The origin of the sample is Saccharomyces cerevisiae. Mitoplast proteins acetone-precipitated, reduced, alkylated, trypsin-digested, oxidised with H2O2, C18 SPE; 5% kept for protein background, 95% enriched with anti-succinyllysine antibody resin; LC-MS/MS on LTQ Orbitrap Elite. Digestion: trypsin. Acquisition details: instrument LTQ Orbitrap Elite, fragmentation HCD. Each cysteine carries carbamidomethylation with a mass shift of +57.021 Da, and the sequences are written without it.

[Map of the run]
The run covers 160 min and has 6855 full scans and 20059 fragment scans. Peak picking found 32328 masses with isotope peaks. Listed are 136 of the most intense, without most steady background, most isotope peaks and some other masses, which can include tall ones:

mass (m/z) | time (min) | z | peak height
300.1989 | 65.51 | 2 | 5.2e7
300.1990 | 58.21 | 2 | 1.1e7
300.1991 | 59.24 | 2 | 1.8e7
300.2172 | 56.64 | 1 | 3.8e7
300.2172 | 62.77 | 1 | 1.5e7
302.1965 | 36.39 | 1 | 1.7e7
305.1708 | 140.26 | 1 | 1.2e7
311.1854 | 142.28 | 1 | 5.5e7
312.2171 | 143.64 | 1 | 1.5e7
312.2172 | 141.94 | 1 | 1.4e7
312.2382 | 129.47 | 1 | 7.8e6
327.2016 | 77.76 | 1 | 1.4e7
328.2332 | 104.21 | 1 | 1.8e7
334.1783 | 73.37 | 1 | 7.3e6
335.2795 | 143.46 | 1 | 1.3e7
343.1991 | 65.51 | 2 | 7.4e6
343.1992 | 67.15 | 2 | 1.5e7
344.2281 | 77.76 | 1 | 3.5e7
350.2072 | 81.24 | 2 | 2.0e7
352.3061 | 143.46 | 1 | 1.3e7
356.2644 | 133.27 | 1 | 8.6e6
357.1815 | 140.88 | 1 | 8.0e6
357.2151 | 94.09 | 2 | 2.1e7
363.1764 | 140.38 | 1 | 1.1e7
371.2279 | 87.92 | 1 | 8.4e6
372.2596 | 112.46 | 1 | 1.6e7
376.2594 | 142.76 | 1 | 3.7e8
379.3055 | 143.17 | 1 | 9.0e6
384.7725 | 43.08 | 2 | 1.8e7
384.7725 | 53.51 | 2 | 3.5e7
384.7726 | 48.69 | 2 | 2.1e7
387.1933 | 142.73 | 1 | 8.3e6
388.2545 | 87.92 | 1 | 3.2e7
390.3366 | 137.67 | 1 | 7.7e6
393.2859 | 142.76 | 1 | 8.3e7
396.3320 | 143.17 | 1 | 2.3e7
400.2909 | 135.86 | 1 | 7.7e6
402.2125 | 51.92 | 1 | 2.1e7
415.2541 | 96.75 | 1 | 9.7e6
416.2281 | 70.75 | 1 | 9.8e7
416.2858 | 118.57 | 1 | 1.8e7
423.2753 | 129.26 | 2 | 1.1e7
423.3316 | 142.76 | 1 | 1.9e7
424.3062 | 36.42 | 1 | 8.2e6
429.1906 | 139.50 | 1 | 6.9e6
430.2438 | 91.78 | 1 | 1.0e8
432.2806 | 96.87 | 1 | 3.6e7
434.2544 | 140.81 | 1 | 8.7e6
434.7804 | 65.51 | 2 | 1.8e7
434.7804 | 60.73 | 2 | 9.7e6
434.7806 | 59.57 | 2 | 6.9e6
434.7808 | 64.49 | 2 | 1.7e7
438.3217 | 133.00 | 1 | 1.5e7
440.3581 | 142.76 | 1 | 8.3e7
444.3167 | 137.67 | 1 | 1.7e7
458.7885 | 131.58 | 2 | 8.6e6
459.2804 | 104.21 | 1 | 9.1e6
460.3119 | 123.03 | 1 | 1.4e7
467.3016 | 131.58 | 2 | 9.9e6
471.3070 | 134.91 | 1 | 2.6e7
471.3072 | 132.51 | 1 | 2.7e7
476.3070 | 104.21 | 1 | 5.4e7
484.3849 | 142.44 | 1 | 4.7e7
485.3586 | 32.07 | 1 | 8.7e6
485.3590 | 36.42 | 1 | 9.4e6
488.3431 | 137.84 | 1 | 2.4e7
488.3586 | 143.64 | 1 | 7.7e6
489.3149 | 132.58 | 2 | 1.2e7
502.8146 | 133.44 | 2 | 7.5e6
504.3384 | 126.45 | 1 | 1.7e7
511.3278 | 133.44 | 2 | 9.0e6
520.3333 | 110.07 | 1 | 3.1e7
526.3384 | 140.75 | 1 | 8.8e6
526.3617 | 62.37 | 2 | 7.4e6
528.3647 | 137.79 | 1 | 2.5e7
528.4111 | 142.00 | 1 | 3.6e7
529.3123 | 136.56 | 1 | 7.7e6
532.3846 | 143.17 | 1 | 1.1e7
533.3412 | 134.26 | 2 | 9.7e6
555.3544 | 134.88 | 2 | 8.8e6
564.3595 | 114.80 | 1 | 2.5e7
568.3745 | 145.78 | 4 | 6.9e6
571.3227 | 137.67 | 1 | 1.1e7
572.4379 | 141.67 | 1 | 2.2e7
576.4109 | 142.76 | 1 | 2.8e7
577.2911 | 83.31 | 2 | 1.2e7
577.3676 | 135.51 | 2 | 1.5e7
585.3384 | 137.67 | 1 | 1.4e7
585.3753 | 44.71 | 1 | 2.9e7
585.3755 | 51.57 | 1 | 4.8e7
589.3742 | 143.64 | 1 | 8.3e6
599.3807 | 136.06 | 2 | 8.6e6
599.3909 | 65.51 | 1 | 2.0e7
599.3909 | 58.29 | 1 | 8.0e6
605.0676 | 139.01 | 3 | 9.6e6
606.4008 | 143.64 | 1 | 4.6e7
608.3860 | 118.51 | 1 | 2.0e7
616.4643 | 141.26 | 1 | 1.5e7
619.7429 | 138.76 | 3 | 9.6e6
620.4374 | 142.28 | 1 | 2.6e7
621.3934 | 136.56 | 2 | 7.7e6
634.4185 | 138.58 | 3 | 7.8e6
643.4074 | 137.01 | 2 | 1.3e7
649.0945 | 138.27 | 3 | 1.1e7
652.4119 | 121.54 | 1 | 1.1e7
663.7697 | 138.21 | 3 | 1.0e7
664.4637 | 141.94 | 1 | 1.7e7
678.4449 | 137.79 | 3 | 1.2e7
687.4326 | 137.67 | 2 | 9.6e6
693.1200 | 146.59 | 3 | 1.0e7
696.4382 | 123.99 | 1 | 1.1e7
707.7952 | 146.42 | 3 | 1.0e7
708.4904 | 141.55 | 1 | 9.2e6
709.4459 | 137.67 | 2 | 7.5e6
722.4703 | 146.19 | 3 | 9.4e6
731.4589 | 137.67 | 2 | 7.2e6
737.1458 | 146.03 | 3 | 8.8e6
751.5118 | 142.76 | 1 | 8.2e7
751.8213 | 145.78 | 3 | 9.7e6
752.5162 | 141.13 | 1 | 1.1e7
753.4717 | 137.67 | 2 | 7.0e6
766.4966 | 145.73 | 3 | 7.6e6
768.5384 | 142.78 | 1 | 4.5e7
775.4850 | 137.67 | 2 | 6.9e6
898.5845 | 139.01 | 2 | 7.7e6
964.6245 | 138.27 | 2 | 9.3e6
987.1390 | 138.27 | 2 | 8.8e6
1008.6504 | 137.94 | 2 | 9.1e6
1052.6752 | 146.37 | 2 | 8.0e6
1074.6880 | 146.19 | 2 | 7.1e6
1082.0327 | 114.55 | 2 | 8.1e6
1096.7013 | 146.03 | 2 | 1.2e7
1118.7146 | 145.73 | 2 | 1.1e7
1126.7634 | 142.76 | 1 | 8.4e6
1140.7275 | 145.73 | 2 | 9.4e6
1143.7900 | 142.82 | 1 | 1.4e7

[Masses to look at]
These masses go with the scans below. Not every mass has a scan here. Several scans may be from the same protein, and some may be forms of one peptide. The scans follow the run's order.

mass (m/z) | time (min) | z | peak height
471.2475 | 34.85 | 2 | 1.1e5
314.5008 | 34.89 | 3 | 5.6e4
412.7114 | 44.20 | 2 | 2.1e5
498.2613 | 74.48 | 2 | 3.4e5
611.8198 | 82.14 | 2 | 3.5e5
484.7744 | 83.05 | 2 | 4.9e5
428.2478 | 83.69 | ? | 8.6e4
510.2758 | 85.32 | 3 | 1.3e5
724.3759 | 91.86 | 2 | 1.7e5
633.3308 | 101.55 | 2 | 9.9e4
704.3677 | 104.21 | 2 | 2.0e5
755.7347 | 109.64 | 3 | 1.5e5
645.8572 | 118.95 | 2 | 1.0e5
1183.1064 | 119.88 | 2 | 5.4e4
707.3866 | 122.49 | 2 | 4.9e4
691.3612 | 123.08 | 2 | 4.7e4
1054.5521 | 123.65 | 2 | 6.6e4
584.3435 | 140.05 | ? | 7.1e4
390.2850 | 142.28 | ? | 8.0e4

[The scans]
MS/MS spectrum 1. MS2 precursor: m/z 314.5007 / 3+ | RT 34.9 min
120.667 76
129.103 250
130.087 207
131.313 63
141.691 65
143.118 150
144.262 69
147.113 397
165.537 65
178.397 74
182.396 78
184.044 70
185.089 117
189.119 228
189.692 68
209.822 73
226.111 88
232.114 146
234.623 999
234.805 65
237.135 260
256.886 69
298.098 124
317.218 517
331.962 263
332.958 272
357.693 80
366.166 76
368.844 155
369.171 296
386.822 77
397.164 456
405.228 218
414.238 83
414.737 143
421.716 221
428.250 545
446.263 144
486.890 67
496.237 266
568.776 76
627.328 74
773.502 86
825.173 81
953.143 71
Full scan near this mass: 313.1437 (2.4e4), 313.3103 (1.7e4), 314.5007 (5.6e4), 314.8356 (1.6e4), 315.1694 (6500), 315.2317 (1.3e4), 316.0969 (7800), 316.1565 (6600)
Assigned peaks: 428.250 [y4-H2O]; 317.218 [y3]; 397.164 [b3]; 147.113 [y1]; 369.171 [a3]; 496.237 [b4]; 237.135 [b2]; 129.103 [y1-H2O]; 421.716 [y7^2]; 130.087 [y1-NH3]; 446.263 [y4]; 298.098 [int. HC]
What it could be:
#1 VHCVEGIK (prob. 99%)
From: Fumarate hydratase, mitochondrial (FUM1, P08417)

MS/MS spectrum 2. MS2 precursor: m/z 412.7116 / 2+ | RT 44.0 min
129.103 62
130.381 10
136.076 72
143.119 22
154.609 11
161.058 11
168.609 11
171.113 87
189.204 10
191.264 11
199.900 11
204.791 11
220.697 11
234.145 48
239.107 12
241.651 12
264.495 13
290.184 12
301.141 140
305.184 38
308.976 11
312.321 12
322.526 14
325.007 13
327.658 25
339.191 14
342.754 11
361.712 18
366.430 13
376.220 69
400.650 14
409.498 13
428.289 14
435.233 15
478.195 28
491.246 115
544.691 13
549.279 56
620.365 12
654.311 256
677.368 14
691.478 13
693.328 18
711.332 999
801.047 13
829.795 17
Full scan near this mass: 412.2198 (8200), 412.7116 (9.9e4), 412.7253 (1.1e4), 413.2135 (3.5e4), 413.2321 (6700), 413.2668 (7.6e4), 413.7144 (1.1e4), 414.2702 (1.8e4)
Assigned peaks: 711.332 [y7]; 654.311 [y6]; 491.246 [y5]; 171.113 [b2]; 136.076 [imm. Y]; 376.220 [y4]; 129.103 [y1-H2O]; 234.145 [y2]; 305.184 [y3]; 327.658 [y6^2]; 143.119 [a2]; 693.328 [y7-H2O]
What it could be:
#1 IGYDAASK (prob. 99%)
From: Fumarate hydratase, mitochondrial (FUM1, P08417)

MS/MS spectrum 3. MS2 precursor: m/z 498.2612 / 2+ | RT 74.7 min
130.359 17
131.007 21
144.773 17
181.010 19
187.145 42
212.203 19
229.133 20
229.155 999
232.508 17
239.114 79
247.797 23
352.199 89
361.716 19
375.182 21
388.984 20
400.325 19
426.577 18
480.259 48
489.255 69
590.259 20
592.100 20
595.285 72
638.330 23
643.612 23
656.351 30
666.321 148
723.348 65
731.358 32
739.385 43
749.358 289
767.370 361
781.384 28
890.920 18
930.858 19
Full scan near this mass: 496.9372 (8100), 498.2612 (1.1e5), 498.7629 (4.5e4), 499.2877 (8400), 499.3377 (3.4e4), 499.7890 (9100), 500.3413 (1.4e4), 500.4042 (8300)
Assigned peaks: 229.155 [y2]; 767.370 [b7]; 749.358 [b7-H2O]; 666.321 [b6]; 352.199 [b3]; 239.114 [b2]; 595.285 [b5]; 489.255 [parent-H2O^2]; 480.259 [b4]; 638.330 [a6]; 375.182 [b7-H2O^2]
What it could be:
#1 THLQDATPL (prob. 99%)
From: Fumarate hydratase, mitochondrial (FUM1, P08417)

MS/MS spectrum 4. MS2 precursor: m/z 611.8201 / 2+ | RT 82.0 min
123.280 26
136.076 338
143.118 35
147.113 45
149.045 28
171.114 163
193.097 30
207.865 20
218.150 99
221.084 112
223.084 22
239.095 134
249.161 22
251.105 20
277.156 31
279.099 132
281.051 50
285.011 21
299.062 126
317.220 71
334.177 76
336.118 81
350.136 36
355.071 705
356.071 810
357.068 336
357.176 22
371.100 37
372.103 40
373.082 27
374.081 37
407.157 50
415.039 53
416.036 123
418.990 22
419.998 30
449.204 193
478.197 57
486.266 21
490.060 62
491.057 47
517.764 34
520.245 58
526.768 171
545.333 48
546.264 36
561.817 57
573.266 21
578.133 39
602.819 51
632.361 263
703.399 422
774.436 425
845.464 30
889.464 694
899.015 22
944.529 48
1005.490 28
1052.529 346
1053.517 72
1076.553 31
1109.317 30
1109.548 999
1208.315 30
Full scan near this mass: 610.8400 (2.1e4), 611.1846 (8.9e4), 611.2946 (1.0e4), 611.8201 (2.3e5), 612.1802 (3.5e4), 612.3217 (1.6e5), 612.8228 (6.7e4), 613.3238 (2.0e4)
Compared with scan 2, this peptide measures about 398.22 Da heavier. Recurring here: that scan's b2. Shifted by that mass: that scan's y2 to 632.361 (y5 here), y3 to 703.399 (y6 here), y4 to 774.436 (y7 here), y5 to 889.464 (y8 here), y6 to 1052.529 (y9 here).
Assigned peaks: 1109.548 [y10]; 889.464 [y8]; 774.436 [y7]; 703.399 [y6]; 1052.529 [y9]; 136.076 [imm. Y]; 632.361 [y5]; 449.204 [b4]; 526.768 [y9^2]; 171.114 [b2]; 279.099 [int. YD]; 218.150 [y2]; 336.118 [int. GYD]; 334.177 [b3]; 317.220 [y3]; 520.245 [b5]; 602.819 [parent-H2O^2]; 407.157 [int. GYDA]; 545.333 [y4]; 147.113 [y1]; 350.136 [int. YDA]; 143.118 [a2]; 517.764 [y9-H2O^2]; 1005.490 [b9]; 573.266 [b6-H2O]; 251.105 [int. YD-CO]
What it could be:
#1 IGYDAASK(+100.02)VAK (prob. 99%)
From: Fumarate hydratase, mitochondrial (FUM1, P08417)

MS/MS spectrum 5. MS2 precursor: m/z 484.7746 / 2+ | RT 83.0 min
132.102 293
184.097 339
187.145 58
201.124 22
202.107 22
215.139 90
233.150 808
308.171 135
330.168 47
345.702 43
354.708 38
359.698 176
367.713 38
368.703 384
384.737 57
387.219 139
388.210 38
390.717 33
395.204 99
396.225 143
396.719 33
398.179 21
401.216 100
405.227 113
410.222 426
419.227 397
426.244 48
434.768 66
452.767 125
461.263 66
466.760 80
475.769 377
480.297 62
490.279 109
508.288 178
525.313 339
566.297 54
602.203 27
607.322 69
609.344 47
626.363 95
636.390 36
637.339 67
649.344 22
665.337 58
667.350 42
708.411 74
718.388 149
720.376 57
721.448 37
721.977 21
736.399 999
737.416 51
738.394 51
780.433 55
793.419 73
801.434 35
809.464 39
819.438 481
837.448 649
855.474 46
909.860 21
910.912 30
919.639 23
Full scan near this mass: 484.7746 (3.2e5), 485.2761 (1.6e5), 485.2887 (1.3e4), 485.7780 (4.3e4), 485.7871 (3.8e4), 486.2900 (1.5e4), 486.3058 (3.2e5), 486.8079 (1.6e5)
Assigned peaks: 736.399 [b6]; 233.150 [y2]; 837.448 [b7]; 819.438 [b7-H2O]; 410.222 [b7-H2O^2]; 419.227 [b7^2]; 368.703 [b6^2]; 475.769 [parent-H2O^2]; 132.102 [y1]; 508.288 [b5]; 359.698 [b6-H2O^2]; 718.388 [b6-H2O]; 308.171 [b3]; 490.279 [b5-H2O]; 395.204 [b4]; 215.139 [y2-H2O]; 461.263 [y3]; 480.297 [a5]; 780.433 [y6-H2O]; 566.297 [int. HSLK(+100.02)]; 330.168 [int. K(+100.02)T]; 390.717 [y6-H2O^2]; 201.124 [int. SL]
What it could be:
#1 VAHSLK(+100.02)TL (prob. 90%)
From: Fumarate hydratase, mitochondrial (FUM1, P08417)

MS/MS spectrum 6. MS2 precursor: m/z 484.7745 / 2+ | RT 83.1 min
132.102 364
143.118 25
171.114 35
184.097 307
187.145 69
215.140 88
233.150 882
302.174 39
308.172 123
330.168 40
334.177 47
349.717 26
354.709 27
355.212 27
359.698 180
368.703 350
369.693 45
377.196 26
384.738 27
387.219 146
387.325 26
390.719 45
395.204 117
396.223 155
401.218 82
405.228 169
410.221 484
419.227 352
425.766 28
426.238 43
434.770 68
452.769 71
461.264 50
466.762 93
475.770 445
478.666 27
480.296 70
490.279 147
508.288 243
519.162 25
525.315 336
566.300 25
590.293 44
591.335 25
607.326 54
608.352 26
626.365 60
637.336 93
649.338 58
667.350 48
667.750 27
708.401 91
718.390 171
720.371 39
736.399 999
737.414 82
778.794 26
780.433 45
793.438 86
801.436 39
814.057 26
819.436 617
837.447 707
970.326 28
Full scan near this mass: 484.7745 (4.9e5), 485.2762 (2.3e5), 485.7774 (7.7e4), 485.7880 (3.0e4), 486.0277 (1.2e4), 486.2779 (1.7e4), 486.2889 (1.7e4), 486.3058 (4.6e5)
The same precursor as scan 5 and at about the same time. Recurring here: that scan's b5, b6, b6^2, b7, b7^2, y1, y2 and y3.
Assigned peaks: 736.399 [b6]; 233.150 [y2]; 837.447 [b7]; 819.436 [b7-H2O]; 410.221 [b7-H2O^2]; 475.770 [parent-H2O^2]; 132.102 [y1]; 419.227 [b7^2]; 368.703 [b6^2]; 508.288 [b5]; 359.698 [b6-H2O^2]; 718.390 [b6-H2O]; 490.279 [b5-H2O]; 308.172 [b3]; 395.204 [b4]; 708.401 [a6]; 215.140 [y2-H2O]; 480.296 [a5]; 461.264 [y3]; 390.719 [y6-H2O^2]; 426.238 [y7-H2O^2]; 330.168 [int. K(+100.02)T]; 171.114 [b2]; 377.196 [b4-H2O]; 143.118 [a2]
What it could be:
#1 VAHSLK(+100.02)TL (prob. 90%)
From: Fumarate hydratase, mitochondrial (FUM1, P08417)

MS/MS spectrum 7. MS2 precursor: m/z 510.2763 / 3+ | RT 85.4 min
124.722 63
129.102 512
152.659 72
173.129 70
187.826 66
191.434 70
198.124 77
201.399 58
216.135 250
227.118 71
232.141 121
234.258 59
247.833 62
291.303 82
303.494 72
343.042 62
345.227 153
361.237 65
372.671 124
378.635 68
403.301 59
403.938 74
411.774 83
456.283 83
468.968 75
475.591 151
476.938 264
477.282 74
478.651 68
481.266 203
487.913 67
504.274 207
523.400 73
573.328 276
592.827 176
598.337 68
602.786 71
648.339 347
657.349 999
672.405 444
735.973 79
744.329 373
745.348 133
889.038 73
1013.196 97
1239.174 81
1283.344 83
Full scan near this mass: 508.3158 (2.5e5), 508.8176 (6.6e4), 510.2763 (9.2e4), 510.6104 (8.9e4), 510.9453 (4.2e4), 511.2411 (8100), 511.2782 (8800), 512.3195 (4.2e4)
Assigned peaks: 657.349 [y10^2]; 672.405 [y5]; 744.329 [b6]; 648.339 [y10-H2O^2]; 216.135 [b2]; 504.274 [parent-H2O^3]; 481.266 [y11^3]; 592.827 [y9^2]; 345.227 [y3]; 372.671 [b6^2]; 232.141 [y2]; 198.124 [b2-H2O]
What it could be:
#1 SKEFDHIVK(+100.02)IGR (prob. 99%)
From: Fumarate hydratase, mitochondrial (FUM1, P08417)

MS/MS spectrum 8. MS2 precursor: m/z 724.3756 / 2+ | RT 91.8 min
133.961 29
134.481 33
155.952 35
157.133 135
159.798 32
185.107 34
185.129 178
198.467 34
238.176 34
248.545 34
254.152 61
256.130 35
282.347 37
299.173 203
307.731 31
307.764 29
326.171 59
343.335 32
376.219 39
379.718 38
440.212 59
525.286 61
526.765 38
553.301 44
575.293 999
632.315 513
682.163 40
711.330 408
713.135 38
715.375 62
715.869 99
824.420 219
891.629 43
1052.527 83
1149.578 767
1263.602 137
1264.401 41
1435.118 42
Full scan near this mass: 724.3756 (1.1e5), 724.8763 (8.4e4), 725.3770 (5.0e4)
Assigned peaks: 575.293 [y10^2]; 1149.578 [y10]; 632.315 [y11^2]; 711.330 [y7]; 824.420 [y8]; 299.173 [b3]; 185.129 [b2]; 157.133 [a2]; 715.869 [parent-NH3^2]; 1052.527 [y9]; 715.375 [parent-H2O^2]; 326.171 [int. PK(+100.02)]; 440.212 [int. NPK(+100.02)]; 553.301 [int. LNPK(+100.02)]; 376.219 [y4]; 526.765 [y9^2]
What it could be:
#1 ALNPK(+100.02)IGYDAASK (prob. 90%)
From: Fumarate hydratase, mitochondrial (FUM1, P08417)

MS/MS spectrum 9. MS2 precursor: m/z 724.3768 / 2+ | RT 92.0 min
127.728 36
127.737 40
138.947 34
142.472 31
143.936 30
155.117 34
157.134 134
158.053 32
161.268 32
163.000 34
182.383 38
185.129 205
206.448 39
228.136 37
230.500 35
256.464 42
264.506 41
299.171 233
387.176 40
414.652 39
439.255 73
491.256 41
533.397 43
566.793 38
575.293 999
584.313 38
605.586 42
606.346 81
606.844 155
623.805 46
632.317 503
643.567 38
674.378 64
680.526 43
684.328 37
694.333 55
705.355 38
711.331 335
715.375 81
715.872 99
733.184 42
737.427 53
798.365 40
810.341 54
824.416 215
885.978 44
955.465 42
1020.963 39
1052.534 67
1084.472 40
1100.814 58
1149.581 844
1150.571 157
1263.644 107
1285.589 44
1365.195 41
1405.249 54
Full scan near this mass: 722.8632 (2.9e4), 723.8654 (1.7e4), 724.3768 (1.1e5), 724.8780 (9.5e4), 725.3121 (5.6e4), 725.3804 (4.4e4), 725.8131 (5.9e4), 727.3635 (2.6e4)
Assigned peaks: 575.293 [y10^2]; 1149.581 [y10]; 632.317 [y11^2]; 711.331 [y7]; 299.171 [b3]; 824.416 [y8]; 185.129 [b2]; 157.134 [a2]; 715.872 [parent-NH3^2]; 715.375 [parent-H2O^2]; 439.255 [int. PK(+100.02)I]; 1052.534 [y9]; 737.427 [b6]; 623.805 [y11-NH3^2]; 228.136 [int. LN]
What it could be:
#1 ALNPK(+100.02)IGYDAASK (prob. 40%)
From: Fumarate hydratase, mitochondrial (FUM1, P08417), if the peptide is right

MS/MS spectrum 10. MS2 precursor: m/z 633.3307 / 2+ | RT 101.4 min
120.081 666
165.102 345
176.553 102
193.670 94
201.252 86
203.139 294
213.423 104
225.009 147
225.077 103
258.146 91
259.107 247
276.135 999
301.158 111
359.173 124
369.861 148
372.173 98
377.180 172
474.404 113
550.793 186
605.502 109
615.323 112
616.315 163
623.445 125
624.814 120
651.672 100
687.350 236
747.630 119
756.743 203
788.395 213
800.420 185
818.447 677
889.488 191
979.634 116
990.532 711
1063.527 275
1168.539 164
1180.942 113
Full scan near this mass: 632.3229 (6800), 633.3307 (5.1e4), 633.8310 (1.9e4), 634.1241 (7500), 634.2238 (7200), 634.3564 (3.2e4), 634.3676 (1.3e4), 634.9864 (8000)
Assigned peaks: 276.135 [b2]; 990.532 [y9]; 818.447 [y7]; 120.081 [imm. F]; 203.139 [y2]; 1063.527 [b9]; 259.107 [b2-NH3]; 687.350 [int. PNKFEA]; 889.488 [y8]; 550.793 [y10-H2O^2]; 800.420 [y7-H2O]; 377.180 [b3]; 616.315 [int. PNKFE]; 359.173 [b3-H2O]; 624.814 [parent-NH3^2]
What it could be:
#1 FQTAPNKFEAL (prob. 80%)
From: Fumarate hydratase, mitochondrial (FUM1, P08417), if the peptide is right

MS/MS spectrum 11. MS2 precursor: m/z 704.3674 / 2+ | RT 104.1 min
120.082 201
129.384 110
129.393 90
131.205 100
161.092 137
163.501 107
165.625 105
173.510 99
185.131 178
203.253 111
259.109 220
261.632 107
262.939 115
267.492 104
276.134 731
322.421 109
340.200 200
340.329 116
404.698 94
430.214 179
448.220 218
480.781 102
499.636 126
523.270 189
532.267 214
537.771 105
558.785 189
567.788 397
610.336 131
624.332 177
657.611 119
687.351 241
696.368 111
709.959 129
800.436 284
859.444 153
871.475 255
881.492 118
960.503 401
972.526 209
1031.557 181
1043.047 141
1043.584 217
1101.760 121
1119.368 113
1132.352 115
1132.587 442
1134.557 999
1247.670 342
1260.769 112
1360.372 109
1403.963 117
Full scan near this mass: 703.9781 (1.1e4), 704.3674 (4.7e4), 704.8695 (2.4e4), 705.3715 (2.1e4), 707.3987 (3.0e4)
Assigned peaks: 1134.557 [b10]; 276.134 [b2]; 1132.587 [y11]; 960.503 [y9]; 567.788 [b10^2]; 687.351 [int. PNKFEA]; 259.109 [b2-NH3]; 448.220 [b4]; 532.267 [b9^2]; 120.082 [imm. F]; 340.200 [int. PNK]; 558.785 [b10-H2O^2]; 1031.557 [y10]; 430.214 [b4-H2O]; 185.131 [int. AL]; 624.332 [b11^2]; 161.092 [y2]
What it could be:
#1 FQTAPNKFEALAA (prob. 99%)
From: Fumarate hydratase, mitochondrial (FUM1, P08417)

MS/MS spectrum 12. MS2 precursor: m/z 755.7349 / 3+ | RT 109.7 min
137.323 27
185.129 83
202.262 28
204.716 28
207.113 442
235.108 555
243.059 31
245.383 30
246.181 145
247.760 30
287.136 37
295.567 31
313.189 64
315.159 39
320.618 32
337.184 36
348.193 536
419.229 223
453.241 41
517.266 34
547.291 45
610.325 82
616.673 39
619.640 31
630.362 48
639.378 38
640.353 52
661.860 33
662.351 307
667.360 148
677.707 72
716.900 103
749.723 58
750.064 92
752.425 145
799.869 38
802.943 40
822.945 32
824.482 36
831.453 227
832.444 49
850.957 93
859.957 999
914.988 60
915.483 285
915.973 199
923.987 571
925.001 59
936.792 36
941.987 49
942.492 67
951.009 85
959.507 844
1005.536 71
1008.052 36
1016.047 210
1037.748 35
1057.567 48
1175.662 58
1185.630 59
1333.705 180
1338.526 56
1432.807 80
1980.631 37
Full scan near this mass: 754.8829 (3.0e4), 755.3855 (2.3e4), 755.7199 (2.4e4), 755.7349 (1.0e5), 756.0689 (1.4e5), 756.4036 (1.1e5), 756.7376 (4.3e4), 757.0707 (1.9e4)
Assigned peaks: 859.957 [y18^2]; 959.507 [y20^2]; 923.987 [y19^2]; 235.108 [b2]; 348.193 [b3]; 207.113 [a2]; 662.351 [y6]; 915.483 [y19-NH3^2]; 831.453 [y17^2]; 419.229 [b4]; 1016.047 [y21^2]; 1333.705 [y13]; 667.360 [y13^2]; 246.181 [y2]; 716.900 [y14^2]; 850.957 [b18^2]; 750.064 [parent-NH3^3]; 185.129 [int. LA]; 1005.536 [y9]; 313.189 [int. LAQ]; 914.988 [y19-H2O^2]; 749.723 [parent-H2O^3]; 547.291 [b5]; 802.943 [y16^2]; 287.136 [int. GGTA]; 822.945 [y17-NH3^2]
What it could be:
#1 SFLAQGGTAVGTGLNTKPGFDVK (prob. 99%)
From: Fumarate hydratase, mitochondrial (FUM1, P08417)

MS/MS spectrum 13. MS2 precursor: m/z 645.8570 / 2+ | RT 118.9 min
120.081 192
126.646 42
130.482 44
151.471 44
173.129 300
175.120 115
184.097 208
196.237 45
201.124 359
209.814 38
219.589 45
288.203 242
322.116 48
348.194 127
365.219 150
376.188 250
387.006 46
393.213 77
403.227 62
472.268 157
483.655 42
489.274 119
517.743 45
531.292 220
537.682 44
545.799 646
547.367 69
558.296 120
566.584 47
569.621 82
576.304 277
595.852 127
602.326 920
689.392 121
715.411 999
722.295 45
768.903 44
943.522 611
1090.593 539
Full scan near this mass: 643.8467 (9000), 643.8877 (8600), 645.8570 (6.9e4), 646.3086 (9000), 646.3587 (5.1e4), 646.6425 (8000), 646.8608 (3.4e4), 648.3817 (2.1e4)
Assigned peaks: 715.411 [y6]; 602.326 [y5]; 545.799 [y8^2]; 943.522 [y7]; 1090.593 [y8]; 201.124 [b2]; 173.129 [a2]; 576.304 [b4]; 376.188 [int. FK(+100.02)]; 288.203 [y2]; 531.292 [y4]; 120.081 [imm. F]; 472.268 [y7^2]; 348.194 [b3]; 689.392 [b5]; 558.296 [b4-H2O]; 489.274 [int. LFK(+100.02)]; 175.120 [y1]; 403.227 [y3]
What it could be:
#1 SLFK(+100.02)IAQDIR (prob. 90%)
From: Fumarate hydratase, mitochondrial (FUM1, P08417)

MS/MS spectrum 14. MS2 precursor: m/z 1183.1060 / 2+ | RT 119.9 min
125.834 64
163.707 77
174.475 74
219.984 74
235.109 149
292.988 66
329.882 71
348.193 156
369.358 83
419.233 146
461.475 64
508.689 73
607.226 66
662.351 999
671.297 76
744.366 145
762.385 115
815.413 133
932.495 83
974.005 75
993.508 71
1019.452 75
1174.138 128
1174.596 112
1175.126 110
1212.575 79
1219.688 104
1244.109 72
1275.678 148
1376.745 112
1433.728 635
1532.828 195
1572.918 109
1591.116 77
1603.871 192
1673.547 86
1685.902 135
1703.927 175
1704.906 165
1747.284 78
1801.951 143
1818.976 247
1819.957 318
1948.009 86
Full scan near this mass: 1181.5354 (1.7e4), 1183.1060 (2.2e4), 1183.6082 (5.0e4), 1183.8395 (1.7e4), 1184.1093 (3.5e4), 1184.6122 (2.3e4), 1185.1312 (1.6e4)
Assigned peaks: 662.351 [y6]; 1433.728 [y13]; 1532.828 [y14]; 1603.871 [y15]; 1704.906 [y16]; 348.193 [b3]; 235.109 [b2]; 1275.678 [y11]; 419.233 [b4]; 744.366 [b8-H2O]; 815.413 [b9-H2O]; 762.385 [b8]; 1174.596 [parent-NH3^2]; 1376.745 [y12]; 932.495 [b10]; 974.005 [y19^2]
What it could be:
#1 SFLAQGGTAVGTGLNTK(+100.02)PGFDVK (prob. 40%)
From: Fumarate hydratase, mitochondrial (FUM1, P08417), if the peptide is right

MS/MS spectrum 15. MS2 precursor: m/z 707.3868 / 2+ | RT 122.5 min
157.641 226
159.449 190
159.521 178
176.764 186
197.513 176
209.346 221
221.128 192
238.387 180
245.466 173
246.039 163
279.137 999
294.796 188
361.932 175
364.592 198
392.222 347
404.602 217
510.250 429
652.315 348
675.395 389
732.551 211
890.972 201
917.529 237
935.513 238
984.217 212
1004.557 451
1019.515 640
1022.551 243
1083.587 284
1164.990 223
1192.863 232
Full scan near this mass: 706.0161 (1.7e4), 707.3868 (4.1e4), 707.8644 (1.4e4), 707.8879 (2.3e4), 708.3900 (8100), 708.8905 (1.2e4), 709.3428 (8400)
Assigned peaks: 279.137 [y2]; 1004.557 [b8-H2O]; 392.222 [y3]; 1022.551 [b8]; 935.513 [b7]
What it could be:
#1 IHELLTK(+100.02)SLM(+15.99)L (prob. 40%)
From: Fumarate hydratase, mitochondrial (FUM1, P08417), if the peptide is right

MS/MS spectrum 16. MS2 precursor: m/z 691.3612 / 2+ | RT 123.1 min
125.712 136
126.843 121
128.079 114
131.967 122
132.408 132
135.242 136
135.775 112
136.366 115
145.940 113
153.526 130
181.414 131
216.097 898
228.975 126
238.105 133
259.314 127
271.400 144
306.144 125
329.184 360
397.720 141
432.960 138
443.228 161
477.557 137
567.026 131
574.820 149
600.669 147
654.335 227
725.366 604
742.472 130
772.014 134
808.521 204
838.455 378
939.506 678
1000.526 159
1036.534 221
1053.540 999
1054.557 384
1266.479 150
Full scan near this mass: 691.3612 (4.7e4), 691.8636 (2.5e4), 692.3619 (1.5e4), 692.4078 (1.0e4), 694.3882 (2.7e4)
Assigned peaks: 1053.540 [y9]; 216.097 [b3]; 939.506 [y8]; 725.366 [y6]; 838.455 [y7]; 329.184 [b4]; 654.335 [y5]; 1036.534 [y9-NH3]; 443.228 [b5]; 574.820 [y10-H2O^2]
What it could be:
#1 SGALNTLACSLFK (prob. 99%)
From: Fumarate hydratase, mitochondrial (FUM1, P08417)

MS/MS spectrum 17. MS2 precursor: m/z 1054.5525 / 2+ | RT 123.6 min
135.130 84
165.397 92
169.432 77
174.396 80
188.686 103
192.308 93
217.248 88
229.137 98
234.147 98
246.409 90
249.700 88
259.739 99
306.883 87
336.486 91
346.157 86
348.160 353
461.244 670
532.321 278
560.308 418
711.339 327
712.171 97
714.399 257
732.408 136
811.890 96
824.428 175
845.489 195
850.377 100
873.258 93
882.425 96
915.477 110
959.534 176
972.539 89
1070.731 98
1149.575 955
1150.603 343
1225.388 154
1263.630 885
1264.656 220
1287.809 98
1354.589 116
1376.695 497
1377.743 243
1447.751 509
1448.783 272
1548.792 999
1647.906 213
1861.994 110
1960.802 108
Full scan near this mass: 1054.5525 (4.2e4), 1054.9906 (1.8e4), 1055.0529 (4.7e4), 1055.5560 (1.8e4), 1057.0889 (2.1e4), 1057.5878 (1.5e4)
Compared with scan 8, this peptide measures about 660.35 Da heavier. Recurring here: scan 8's y7, y8 and y10. Moved by the same mass: that scan's b2 to 845.489 (b8 here), b3 to 959.534 (b9 here).
Assigned peaks: 1548.792 [y14]; 1149.575 [y10]; 1263.630 [y11]; 461.244 [b4]; 1447.751 [y13]; 1376.695 [y12]; 560.308 [b5]; 348.160 [b3]; 711.339 [y7]; 532.321 [a5]; 714.399 [b7-H2O]; 845.489 [b8]; 959.534 [b9]; 824.428 [y8]; 732.408 [b7]; 234.147 [y2]
What it could be:
#1 SLM(+15.99)LVTALNPK(+100.02)IGYDAASK (prob. 99%)
From: Fumarate hydratase, mitochondrial (FUM1, P08417)

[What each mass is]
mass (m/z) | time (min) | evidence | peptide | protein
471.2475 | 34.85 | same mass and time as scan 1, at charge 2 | VHCVEGIK | FUM1
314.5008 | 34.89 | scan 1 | VHCVEGIK | FUM1
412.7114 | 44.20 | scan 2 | IGYDAASK | FUM1
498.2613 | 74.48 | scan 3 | THLQDATPL | FUM1
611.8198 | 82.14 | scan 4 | IGYDAASK(+100.02)VAK | FUM1
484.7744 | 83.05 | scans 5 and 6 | VAHSLK(+100.02)TL | FUM1
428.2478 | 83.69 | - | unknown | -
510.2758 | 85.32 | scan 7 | SKEFDHIVK(+100.02)IGR | FUM1
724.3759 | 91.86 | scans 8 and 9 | ALNPK(+100.02)IGYDAASK | FUM1
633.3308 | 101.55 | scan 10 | FQTAPNKFEAL (uncertain) | FUM1, if the peptide is right
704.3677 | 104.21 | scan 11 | FQTAPNKFEALAA | FUM1
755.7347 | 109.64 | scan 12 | SFLAQGGTAVGTGLNTKPGFDVK | FUM1
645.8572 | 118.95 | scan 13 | SLFK(+100.02)IAQDIR | FUM1
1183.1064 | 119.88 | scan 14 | SFLAQGGTAVGTGLNTK(+100.02)PGFDVK (only a guess) | FUM1, if the peptide is right
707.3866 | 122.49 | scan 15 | IHELLTK(+100.02)SLM(+15.99)L (only a guess) | FUM1, if the peptide is right
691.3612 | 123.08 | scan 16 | SGALNTLACSLFK | FUM1
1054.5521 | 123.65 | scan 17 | SLM(+15.99)LVTALNPK(+100.02)IGYDAASK | FUM1
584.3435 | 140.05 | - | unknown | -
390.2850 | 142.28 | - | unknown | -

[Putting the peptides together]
- Scans 1, 2, 3, 4, 5, 6, 7, 8, 11, 12, 13, 16 and 17: 12 peptides of Fumarate hydratase, mitochondrial (FUM1, P08417). These scans cover residues 200-220, 240-270, 283-295, 303-321, 410-417 and 430-451 of its 488 residues. Scans 9, 10, 14 and 15 may belong here too.